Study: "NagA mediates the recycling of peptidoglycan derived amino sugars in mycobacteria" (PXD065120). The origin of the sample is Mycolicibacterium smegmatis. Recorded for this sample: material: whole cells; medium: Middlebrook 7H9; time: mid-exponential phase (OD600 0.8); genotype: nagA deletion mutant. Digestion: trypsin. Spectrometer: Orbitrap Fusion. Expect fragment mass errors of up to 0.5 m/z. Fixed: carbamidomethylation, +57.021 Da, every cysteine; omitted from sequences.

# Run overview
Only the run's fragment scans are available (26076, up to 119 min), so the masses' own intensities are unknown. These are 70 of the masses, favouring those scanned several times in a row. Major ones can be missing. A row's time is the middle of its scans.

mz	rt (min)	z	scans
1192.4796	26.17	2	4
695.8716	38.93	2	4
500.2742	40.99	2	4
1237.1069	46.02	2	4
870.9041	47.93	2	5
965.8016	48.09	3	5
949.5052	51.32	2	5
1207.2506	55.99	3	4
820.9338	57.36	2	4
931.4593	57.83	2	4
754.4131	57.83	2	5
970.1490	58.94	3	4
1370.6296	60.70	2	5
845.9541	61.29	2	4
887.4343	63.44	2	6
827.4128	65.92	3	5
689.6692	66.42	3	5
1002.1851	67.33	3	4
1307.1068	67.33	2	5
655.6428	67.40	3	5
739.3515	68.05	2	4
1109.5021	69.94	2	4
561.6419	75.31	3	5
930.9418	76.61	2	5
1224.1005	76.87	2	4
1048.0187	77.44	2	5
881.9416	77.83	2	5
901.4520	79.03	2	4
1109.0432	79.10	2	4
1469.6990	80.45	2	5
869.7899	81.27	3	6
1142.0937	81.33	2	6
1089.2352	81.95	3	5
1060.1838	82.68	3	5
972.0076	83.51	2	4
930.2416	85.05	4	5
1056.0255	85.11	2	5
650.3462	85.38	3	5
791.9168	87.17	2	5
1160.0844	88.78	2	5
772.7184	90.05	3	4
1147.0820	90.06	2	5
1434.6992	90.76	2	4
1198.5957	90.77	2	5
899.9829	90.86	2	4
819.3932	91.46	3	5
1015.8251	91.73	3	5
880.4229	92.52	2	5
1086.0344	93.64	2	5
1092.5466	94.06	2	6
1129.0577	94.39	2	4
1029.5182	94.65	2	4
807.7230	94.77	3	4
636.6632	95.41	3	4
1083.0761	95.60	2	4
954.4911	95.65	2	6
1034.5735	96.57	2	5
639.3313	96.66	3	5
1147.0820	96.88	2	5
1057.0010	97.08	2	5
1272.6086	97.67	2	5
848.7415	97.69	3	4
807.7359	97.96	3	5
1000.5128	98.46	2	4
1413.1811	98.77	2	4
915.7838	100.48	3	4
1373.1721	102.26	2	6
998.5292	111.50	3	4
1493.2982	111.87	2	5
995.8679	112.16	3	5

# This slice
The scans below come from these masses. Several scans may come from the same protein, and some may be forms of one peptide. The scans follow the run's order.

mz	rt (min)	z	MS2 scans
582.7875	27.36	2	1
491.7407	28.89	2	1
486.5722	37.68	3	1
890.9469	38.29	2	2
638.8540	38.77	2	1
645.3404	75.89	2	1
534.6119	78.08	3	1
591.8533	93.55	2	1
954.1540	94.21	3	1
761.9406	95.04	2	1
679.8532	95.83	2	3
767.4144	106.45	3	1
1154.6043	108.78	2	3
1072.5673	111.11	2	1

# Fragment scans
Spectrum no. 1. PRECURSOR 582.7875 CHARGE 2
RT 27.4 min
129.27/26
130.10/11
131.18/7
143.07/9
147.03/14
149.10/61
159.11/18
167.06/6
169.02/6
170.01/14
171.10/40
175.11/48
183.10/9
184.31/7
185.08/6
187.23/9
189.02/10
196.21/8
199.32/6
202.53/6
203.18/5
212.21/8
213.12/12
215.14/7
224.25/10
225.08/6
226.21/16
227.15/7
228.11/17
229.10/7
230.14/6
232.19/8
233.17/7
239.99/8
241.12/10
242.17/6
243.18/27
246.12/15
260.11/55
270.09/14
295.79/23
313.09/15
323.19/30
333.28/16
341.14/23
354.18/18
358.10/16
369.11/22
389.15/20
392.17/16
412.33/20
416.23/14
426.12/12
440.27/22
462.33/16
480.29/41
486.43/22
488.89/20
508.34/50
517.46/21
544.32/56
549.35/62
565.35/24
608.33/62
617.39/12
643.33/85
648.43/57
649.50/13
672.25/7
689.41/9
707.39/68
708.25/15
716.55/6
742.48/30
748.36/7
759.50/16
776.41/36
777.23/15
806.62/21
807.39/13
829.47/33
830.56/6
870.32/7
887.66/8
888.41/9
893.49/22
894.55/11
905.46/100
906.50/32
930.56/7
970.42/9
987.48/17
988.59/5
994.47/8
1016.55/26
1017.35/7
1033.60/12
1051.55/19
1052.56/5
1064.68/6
Candidates:
1. MQEQVSSSLR (99%)
Explained peaks: y1 at 175.11 | a2 at 232.19 | b2-NH3 at 243.18 | b2 at 260.11 | b3 at 389.15 | y4 at 462.33 | y9++ at 517.46 | y5 at 549.35 | y6 at 648.43 | y6 iso1 at 649.50 | y7 at 776.41 | y7 iso1 at 777.23 | y8-NH3 at 888.41 | y8 at 905.46 | y8 iso1 at 906.50 | y9 at 1033.60

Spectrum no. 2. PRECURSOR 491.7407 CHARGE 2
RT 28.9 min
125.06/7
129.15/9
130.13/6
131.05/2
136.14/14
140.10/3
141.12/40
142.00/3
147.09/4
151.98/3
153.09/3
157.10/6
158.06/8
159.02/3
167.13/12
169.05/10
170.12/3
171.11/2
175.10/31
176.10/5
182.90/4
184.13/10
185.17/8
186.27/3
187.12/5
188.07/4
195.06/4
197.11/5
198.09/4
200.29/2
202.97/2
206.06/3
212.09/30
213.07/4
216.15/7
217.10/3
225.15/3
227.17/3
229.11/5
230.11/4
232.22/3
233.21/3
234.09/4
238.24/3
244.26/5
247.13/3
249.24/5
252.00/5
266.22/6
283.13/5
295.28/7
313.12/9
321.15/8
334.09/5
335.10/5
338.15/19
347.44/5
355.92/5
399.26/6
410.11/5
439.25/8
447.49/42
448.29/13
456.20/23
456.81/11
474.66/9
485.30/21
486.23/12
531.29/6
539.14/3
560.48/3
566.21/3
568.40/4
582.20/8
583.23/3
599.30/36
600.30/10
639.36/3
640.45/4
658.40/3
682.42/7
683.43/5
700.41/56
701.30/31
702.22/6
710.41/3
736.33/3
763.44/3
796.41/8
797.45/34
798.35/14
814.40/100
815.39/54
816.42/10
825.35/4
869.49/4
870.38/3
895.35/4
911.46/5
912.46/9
Candidates:
1. APNTNFYR (99%)
Explained peaks: Imm-Y at 136.14 | a2 at 141.12 | y1-H2O at 157.10 | y1-NH3 at 158.06 | b2 at 169.05 | y1 at 175.10 | b3-NH3 at 266.22 | b3 at 283.13 | y2-NH3 at 321.15 | y2 at 338.15 | y7++ at 456.20 | y3 at 485.30 | y4-NH3 at 582.20 | y4-NH3 iso1 at 583.23 | y4 at 599.30 | y4 iso1 at 600.30 | y5-H2O at 682.42 | y5 at 700.41 | y5 iso1 at 701.30 | y6-H2O at 796.41 | y6 at 814.40 | y6 iso1 at 815.39 | y7 at 911.46

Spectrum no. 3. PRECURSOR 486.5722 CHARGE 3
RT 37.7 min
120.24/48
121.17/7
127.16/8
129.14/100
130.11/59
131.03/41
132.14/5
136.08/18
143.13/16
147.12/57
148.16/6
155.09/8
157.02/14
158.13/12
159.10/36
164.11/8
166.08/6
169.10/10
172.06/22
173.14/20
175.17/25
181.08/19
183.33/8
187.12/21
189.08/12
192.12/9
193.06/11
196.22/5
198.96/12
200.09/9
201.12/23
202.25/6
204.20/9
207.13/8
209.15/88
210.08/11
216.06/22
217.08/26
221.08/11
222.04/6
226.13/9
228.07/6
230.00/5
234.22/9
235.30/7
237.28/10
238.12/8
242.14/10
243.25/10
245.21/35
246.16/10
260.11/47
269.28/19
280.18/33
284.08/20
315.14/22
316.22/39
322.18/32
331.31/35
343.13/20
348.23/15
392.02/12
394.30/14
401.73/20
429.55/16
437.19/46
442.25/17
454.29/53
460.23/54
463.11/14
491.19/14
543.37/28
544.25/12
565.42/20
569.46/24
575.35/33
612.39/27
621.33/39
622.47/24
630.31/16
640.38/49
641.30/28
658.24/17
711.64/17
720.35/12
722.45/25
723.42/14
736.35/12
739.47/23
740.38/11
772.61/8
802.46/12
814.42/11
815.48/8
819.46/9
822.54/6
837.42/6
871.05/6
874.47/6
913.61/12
Candidates:
1. AHLDQGNFDEALK (99%)
Explained peaks: Imm-F at 120.24 | y1-H2O at 129.14 | y1 at 147.12 | y3++ at 166.08 | a2 at 181.08 | b2 at 209.15 | y2 at 260.11 | b3 at 322.18 | y3 at 331.31 | b4 at 437.19 | b8++ or y4-H2O at 442.25 | y4 at 460.23 | y5 at 575.35 | y6 at 722.45 | y6 iso1 at 723.42 | b7 at 736.35

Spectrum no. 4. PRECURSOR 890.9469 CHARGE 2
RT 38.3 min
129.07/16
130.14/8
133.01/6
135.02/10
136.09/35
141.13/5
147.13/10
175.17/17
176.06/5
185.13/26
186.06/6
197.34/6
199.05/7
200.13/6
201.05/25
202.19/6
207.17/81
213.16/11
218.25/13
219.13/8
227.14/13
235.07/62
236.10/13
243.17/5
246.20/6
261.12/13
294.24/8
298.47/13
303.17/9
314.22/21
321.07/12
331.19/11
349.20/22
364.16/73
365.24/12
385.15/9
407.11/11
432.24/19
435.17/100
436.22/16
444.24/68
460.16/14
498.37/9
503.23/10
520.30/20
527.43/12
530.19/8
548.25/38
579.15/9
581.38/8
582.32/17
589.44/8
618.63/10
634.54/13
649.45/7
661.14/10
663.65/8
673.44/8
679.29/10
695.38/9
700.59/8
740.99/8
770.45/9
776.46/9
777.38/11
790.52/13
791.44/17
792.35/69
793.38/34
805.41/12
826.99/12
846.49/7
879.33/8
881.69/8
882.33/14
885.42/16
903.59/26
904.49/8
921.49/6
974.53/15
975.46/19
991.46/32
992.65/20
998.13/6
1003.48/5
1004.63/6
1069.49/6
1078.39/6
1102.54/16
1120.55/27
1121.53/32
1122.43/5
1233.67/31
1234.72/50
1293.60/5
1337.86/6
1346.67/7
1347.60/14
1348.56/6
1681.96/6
Candidates:
1. AYEAILEAQPNHPEAK (99%)
Explained peaks: y1-H2O at 129.07 | Imm-Y at 136.09 | y1 at 147.13 | y2-NH3 at 201.05 | a2 at 207.17 | y2 at 218.25 | b2 at 235.07 | b3 at 364.16 | b3 iso1 at 365.24 | a4 at 407.11 | b4 at 435.17 | b4 iso1 at 436.22 | y4 at 444.24 | a5 at 520.30 | b5-H2O at 530.19 | b5 at 548.25 | y5 at 581.38 | y6 at 695.38 | b7 at 790.52 | y7 at 792.35 | y7 iso1 at 793.38 | y15-H2O++ at 846.49 | y9 at 991.46 | y9 iso1 at 992.65 | b10-NH3 at 1069.49 | y10-H2O at 1102.54 | y10 at 1120.55 | y11 at 1233.67 | y12 at 1346.67

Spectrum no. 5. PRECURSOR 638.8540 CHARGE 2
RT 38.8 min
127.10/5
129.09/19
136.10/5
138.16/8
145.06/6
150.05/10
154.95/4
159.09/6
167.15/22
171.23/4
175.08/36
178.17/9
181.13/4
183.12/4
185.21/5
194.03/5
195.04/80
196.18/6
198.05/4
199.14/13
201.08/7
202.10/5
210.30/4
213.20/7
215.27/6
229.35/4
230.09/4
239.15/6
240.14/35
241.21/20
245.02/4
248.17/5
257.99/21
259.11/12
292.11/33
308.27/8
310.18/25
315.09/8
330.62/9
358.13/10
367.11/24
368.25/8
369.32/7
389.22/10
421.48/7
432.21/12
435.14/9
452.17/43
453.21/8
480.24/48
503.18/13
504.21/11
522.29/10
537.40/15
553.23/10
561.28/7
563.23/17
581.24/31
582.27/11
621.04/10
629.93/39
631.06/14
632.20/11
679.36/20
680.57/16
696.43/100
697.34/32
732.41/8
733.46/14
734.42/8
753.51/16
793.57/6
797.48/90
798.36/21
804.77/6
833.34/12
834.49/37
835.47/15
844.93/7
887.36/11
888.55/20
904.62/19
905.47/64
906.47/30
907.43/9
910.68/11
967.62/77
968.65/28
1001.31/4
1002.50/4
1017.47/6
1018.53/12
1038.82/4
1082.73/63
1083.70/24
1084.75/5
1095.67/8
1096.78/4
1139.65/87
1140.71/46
Candidates:
1. HGDGITPPIITR (99%)
Explained peaks: a2 at 167.15 | y1 at 175.08 | b2 at 195.04 | b3-H2O at 292.11 | b3 at 310.18 | b4 at 367.11 | b4 iso1 at 368.25 | y3 at 389.22 | a5 at 452.17 | b5 at 480.24 | a6 at 553.23 | b6-H2O at 563.23 | b6 at 581.24 | b6 iso1 at 582.27 | prec-H2O++ at 629.93 | y6-NH3 at 679.36 | y6 at 696.43 | y6 iso1 at 697.34 | y7 at 797.48 | y7 iso1 at 798.36 | b9 at 888.55 | y8 at 910.68 | y9 at 967.62 | y9 iso1 at 968.65 | y10 at 1082.73 | y10 iso1 at 1083.70 | y11 at 1139.65 | y11 iso1 at 1140.71

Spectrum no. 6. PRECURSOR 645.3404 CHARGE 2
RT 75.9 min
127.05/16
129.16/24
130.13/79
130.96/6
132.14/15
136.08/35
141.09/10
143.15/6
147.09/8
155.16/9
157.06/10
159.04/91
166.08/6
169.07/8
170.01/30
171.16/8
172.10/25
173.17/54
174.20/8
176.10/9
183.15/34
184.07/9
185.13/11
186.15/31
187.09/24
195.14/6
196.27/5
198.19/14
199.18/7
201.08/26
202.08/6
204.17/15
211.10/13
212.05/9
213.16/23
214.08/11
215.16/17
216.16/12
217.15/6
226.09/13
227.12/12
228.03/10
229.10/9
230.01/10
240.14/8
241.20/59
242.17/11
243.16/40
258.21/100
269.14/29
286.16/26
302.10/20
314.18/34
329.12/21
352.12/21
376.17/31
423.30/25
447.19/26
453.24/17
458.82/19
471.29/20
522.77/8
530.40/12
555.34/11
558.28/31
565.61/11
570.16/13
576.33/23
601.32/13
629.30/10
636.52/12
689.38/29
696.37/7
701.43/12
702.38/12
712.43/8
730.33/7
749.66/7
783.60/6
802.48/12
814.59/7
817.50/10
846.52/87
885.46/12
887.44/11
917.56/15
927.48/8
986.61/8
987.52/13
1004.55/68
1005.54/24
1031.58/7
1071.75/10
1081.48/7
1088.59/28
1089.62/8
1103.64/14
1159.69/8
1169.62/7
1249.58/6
Candidates:
1. WVDSLLEATAGK (99%)
Explained peaks: y1 at 147.09 | y2-H2O at 186.15 | y2 at 204.17 | a2 at 258.21 | b2 at 286.16 | y4 at 376.17 | y5 at 447.19 | y6 at 576.33 | b5 at 601.32 | prec-H2O++ at 636.52 | y7 at 689.38 | b6-H2O at 696.37 | y8 at 802.48 | y10-H2O at 986.61 | y10-NH3 or a9 at 987.52 | y10 at 1004.55 | y10 iso1 at 1005.54 | y11 at 1103.64

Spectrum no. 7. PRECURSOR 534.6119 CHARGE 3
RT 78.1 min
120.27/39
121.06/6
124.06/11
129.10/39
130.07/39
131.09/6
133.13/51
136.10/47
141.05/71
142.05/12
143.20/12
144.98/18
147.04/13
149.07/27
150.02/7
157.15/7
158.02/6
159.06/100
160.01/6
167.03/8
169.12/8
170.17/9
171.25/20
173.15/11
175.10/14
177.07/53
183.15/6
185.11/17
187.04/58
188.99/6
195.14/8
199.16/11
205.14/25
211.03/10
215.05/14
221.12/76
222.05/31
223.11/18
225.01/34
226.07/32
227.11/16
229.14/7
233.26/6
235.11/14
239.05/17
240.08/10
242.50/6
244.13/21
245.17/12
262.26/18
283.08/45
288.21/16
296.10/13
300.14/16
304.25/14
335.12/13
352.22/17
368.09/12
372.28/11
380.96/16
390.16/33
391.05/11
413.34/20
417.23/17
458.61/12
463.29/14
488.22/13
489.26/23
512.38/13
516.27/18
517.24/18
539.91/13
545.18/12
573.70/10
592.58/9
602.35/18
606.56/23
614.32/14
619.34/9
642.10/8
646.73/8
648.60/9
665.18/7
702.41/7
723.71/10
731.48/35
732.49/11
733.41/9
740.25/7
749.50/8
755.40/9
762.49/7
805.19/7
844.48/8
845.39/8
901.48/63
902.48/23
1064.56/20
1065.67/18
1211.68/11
Candidates:
1. GEGFFYGIELVKDK (99%)
Explained peaks: y1-H2O at 129.10 | y1-NH3 at 130.07 | Imm-Y at 136.10 | y1 at 147.04 | a2 at 159.06 | b2 at 187.04 | b3 or y2-H2O at 244.13 | y3 at 390.16 | y4 at 489.26 | y5 at 602.35 | y6 at 731.48 | y6 iso1 at 732.49 | b7-H2O at 740.25 | y7 at 844.48 | y8 at 901.48 | y8 iso1 at 902.48 | y9 at 1064.56 | y10 at 1211.68

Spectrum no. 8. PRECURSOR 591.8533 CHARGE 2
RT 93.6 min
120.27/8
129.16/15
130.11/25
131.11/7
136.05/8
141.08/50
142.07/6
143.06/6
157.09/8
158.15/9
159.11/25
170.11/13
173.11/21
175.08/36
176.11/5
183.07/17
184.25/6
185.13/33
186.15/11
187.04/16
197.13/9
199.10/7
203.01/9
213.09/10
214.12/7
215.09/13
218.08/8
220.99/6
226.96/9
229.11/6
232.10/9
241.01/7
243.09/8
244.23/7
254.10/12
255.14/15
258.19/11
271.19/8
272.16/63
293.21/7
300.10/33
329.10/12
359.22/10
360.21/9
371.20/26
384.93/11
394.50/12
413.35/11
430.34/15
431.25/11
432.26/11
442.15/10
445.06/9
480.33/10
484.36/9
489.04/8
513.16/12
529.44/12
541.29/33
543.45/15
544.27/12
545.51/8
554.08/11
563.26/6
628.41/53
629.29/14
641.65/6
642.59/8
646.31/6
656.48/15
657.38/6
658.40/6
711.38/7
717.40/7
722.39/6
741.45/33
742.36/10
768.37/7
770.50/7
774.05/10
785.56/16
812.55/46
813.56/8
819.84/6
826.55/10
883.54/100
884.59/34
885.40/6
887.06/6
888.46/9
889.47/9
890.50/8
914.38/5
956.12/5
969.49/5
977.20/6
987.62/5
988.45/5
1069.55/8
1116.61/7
Candidates:
1. LWAALSGLVPR (99%)
Explained peaks: y1-H2O at 157.09 | Imm-W at 159.11 | y1 at 175.08 | y2-H2O at 254.10 | y2-NH3 at 255.14 | y5++ at 271.19 | y2 or a2 at 272.16 | b2 at 300.10 | b3 or y3 at 371.20 | b4 at 442.15 | y4 at 484.36 | y5 at 541.29 | y6 at 628.41 | y6 iso1 at 629.29 | y7 at 741.45 | y7 iso1 at 742.36 | y8 at 812.55 | y8 iso1 at 813.56 | y9 at 883.54 | y9 iso1 at 884.59 | y10 at 1069.55

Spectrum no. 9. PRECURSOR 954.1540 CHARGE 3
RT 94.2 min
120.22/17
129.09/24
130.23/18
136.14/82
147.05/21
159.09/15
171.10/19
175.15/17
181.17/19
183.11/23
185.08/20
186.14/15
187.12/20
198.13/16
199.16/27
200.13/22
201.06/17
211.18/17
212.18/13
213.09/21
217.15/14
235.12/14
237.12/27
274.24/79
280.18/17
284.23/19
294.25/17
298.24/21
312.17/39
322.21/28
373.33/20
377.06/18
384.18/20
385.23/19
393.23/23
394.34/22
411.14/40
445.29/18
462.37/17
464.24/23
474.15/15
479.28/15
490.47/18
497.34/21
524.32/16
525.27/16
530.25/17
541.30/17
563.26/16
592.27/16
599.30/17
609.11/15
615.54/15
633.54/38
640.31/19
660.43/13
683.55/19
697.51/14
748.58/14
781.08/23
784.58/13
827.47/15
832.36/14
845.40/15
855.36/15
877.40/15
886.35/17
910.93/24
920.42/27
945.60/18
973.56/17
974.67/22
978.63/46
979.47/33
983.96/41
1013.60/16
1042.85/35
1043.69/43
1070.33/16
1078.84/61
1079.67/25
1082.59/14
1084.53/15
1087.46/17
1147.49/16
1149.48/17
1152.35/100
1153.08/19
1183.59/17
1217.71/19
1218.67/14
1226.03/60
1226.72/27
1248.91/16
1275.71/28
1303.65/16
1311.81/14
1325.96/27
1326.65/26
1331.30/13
Candidates:
1. LPTVFFAEGGGGRPGDTDIPTVSSLDVR (90%)
Explained peaks: Imm-F at 120.22 | y1 at 175.15 | a2 at 183.11 | b2 at 211.18 | y2 at 274.24 | a3 at 284.23 | b3-H2O at 294.25 | b3 at 312.17 | b4-H2O at 393.23 | b4 at 411.14 | y9 at 973.56 | y20++ at 978.63 | b20-H2O++ at 983.96 | y21++ at 1042.85 | b21++ at 1043.69 | y22++ at 1078.84 | y23++ at 1152.35 | y11-H2O at 1183.59 | y24++ at 1226.03 | y26++ at 1325.96

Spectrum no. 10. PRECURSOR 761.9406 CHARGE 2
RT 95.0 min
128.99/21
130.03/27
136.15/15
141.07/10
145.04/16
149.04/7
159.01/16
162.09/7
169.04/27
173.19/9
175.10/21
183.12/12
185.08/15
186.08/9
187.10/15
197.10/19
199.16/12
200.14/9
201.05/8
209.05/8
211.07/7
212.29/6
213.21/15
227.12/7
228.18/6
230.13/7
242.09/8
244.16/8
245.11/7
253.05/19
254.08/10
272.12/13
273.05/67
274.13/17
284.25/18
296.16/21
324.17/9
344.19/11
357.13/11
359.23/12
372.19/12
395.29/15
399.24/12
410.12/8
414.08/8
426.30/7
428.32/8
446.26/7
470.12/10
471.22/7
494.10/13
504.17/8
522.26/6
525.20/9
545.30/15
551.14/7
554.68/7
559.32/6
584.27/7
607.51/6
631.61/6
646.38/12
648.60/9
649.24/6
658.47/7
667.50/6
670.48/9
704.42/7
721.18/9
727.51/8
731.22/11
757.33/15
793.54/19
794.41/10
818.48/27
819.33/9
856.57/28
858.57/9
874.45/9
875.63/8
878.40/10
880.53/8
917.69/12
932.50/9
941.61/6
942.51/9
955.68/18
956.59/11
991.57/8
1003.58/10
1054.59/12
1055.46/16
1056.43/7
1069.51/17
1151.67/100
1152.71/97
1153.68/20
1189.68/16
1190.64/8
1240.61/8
Candidates:
1. SGQVPVVVVLWSPR (99%)
Explained peaks: b2 at 145.04 | Imm-W at 159.01 | y1 at 175.10 | y2 at 272.12 | b3 at 273.05 | a4 at 344.19 | y3 at 359.23 | b4 at 372.19 | y4 at 545.30 | b6-NH3 at 551.14 | b7-H2O at 649.24 | y5 at 658.47 | b7 at 667.50 | y6 at 757.33 | y7 at 856.57 | y8 at 955.68 | y8 iso1 at 956.59 | y9 at 1054.59 | y10 at 1151.67

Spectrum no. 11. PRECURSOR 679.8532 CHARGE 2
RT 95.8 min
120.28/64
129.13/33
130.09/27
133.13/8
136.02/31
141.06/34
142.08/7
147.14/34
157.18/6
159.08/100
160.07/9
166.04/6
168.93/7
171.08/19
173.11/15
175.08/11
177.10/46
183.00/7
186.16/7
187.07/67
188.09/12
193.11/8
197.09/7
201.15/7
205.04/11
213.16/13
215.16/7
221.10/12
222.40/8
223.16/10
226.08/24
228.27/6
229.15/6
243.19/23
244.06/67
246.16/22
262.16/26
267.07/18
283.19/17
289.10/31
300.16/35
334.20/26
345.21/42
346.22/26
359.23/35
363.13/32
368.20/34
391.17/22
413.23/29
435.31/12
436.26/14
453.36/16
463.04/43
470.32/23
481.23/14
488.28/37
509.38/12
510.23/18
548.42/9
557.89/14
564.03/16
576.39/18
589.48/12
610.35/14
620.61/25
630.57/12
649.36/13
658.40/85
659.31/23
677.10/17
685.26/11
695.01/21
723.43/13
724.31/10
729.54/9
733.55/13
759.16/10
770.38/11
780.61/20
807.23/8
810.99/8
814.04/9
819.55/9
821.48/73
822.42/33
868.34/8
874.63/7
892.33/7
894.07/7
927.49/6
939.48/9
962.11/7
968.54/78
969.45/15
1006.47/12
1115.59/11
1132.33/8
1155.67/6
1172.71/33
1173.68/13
Compared with scan 7, this peptide measures about 243.12 Da lighter. The peaks in common include that scan's b2 and y1. Shifted by that mass: that scan's y4 to 246.16 (y2 here), y5 to 359.23 (y3 here), y6 to 488.28 (y4 here), y8 to 658.40 (y6 here), y9 to 821.48 (y7 here).
Candidates:
1. GEGFFYGIELVK (99%)
Explained peaks: Imm-F at 120.28 | y1-H2O at 129.13 | Imm-Y at 136.02 | y1 at 147.14 | a2 at 159.08 | b2-H2O at 168.93 | b2 at 187.07 | b3-H2O at 226.08 | y2-H2O at 228.27 | b3 at 244.06 | y2 at 246.16 | y3 at 359.23 | a4 at 363.13 | b4 at 391.17 | y4-H2O at 470.32 | y4 at 488.28 | a5 at 510.23 | y6 at 658.40 | y6 iso1 at 659.31 | y7 at 821.48 | y7 iso1 at 822.42 | y8 at 968.54 | y8 iso1 at 969.45 | y9 at 1115.59 | y10-NH3 at 1155.67 | y10 at 1172.71 | y10 iso1 at 1173.68

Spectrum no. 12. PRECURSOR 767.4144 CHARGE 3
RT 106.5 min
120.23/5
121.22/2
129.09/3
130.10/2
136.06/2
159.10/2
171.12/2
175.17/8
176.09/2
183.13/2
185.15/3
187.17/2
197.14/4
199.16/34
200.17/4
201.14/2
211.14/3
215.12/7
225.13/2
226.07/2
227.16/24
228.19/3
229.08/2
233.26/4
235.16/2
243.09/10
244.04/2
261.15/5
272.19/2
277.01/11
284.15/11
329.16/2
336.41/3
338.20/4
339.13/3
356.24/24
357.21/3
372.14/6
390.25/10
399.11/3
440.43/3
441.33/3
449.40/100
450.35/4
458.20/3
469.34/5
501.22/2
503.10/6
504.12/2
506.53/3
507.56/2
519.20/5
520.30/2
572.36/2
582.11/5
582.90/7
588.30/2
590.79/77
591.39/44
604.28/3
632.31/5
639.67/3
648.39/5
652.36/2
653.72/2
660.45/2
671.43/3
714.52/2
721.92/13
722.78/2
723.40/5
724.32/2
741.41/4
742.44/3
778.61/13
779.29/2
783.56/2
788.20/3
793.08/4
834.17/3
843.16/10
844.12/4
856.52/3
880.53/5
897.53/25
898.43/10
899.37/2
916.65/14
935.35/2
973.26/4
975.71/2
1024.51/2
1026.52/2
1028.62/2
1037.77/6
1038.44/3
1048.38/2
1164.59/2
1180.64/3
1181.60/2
Candidates:
1. LIELFELFDPADPEVIAGRR (99%)
Explained peaks: Imm-F at 120.23 | y1 at 175.17 | a2 at 199.16 | b2 at 227.16 | b3-H2O at 338.20 | b3 at 356.24 | b3 iso1 at 357.21 | y8++ at 449.40 | b4 at 469.34 | y5 at 572.36 | y11++ at 590.79 | y12++ at 648.39 | y6 at 671.43 | y13++ at 721.92 | y14++ at 778.61 | y15++ at 843.16 | y8 at 897.53 | y8 iso1 at 898.43 | y16++ at 916.65 | y11 at 1180.64 | y11 iso1 at 1181.60

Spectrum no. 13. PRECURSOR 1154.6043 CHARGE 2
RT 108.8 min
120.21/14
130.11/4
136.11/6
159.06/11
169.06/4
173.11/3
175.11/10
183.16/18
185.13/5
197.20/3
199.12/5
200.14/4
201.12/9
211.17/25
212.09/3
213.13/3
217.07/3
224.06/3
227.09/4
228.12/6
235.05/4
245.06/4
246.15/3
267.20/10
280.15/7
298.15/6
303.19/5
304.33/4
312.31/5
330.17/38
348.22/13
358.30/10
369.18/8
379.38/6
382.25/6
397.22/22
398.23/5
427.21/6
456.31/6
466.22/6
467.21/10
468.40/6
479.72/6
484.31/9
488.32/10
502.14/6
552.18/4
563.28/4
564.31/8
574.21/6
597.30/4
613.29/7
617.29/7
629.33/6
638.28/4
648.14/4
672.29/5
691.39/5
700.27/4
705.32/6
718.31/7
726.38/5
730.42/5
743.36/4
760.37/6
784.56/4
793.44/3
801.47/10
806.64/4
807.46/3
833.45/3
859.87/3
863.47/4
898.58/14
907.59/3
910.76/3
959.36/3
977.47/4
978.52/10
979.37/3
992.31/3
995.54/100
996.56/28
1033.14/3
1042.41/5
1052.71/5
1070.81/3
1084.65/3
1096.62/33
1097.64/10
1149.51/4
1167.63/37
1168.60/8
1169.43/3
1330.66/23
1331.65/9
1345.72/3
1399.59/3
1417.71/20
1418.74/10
Candidates:
1. LSFFPLWSYATPPAIELAER (99%)
Explained peaks: Imm-F at 120.21 | Imm-Y at 136.11 | Imm-W at 159.06 | a2 at 173.11 | y1 at 175.11 | b2-H2O at 183.16 | b2 at 201.12 | b3-H2O at 330.17 | b3 at 348.22 | a4 at 467.21 | y4 at 488.32 | a5 at 564.31 | y5 at 617.29 | b6 at 705.32 | y6 at 730.42 | y7 at 801.47 | a7 at 863.47 | y8 at 898.58 | y9-H2O at 977.47 | b8 at 978.52 | b8 iso1 at 979.37 | y9 at 995.54 | y9 iso1 at 996.56 | y10 at 1096.62 | y10 iso1 at 1097.64 | y11 at 1167.63 | y11 iso1 at 1168.60 | y12 at 1330.66 | y12 iso1 at 1331.65 | y13 at 1417.71 | y13 iso1 at 1418.74

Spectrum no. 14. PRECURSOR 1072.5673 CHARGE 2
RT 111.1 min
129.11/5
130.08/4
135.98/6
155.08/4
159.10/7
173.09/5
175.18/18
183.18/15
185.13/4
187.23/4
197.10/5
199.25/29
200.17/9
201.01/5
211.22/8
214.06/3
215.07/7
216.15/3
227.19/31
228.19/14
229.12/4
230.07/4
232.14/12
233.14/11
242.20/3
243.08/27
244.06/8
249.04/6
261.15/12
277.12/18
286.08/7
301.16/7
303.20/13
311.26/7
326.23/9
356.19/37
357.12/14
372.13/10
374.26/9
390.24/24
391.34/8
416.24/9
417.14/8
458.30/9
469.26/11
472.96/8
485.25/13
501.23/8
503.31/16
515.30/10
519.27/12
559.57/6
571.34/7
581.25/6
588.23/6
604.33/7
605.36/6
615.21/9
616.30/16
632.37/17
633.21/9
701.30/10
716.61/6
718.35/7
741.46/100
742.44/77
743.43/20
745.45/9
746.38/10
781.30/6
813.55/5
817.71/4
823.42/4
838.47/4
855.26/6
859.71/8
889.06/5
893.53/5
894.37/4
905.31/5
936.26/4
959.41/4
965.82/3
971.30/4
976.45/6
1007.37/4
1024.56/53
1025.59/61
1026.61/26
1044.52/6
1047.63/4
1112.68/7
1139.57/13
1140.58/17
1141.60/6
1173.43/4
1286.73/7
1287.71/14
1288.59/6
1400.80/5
Relative to scan 12, this peptide measures about 156.10 Da lighter. Recurring here: scan 12's b2, b3, b4 and y1. Shifted by that mass: scan 12's y5 to 416.24 (y4 here), y6 to 515.30 (y5 here), y8 to 741.46 (y7 here), y11 to 1024.56 (y10 here).
Candidates:
1. LIELFELFDPADPEVIAGR (99%)
Explained peaks: y1 at 175.18 | a2 at 199.25 | y2-H2O at 214.06 | y2-NH3 at 215.07 | b2 at 227.19 | y2 at 232.14 | y3-NH3 at 286.08 | y3 at 303.20 | b3 at 356.19 | y4 at 416.24 | b4 at 469.26 | y5 at 515.30 | b5 at 616.30 | y7 at 741.46 | b6 at 745.45 | y10 at 1024.56 | y11 at 1139.57 | y12 at 1286.73

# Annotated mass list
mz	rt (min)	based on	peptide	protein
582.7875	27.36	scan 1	MQEQVSSSLR	35 kDa protein (A0QVU2)
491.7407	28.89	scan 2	APNTNFYR	Aminotransferase class III (I7F950)
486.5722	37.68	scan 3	AHLDQGNFDEALK	Thioredoxin (I7GED5)
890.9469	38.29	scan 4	AYEAILEAQPNHPEAK	Thioredoxin (I7GED5)
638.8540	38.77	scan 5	HGDGITPPIITR	Aminotransferase class III (I7F950)
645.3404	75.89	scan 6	WVDSLLEATAGK	Thioredoxin (I7GED5)
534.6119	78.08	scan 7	GEGFFYGIELVKDK	Aminotransferase class III (I7F950)
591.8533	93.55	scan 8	LWAALSGLVPR	Propionyl-CoA carboxylase (I7FNF9)
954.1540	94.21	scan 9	LPTVFFAEGGGGRPGDTDIPTVSSLDVR	Propionyl-CoA carboxylase (I7FNF9)
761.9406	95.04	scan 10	SGQVPVVVVLWSPR	Thioredoxin (I7GED5)
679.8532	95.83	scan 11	GEGFFYGIELVK	Aminotransferase class III (I7F950)
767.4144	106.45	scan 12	LIELFELFDPADPEVIAGRR	Thioredoxin (I7GED5)
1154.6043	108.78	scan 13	LSFFPLWSYATPPAIELAER	Aminotransferase class III (I7F950)
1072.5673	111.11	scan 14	LIELFELFDPADPEVIAGR	Thioredoxin (I7GED5)

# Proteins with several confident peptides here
- Scans 2, 5, 7, 11 and 13: 5 peptides of Aminotransferase class III (MSMEI_1623, I7F950). These scans cover residues 33-44, 88-107, 188-195 and 381-394 of its 465 residues.
- Scans 3, 4, 6, 10, 12 and 14: 6 peptides of Thioredoxin (MSMEI_4791, I7GED5). These scans cover residues 55-68, 139-150, 170-198 and 270-289 of its 296 residues.
- Scans 8 and 9: 2 peptides of Propionyl-CoA carboxylase (MSMEI_6399, I7FNF9). These scans cover residues 131-158 and 162-172 of its 517 residues.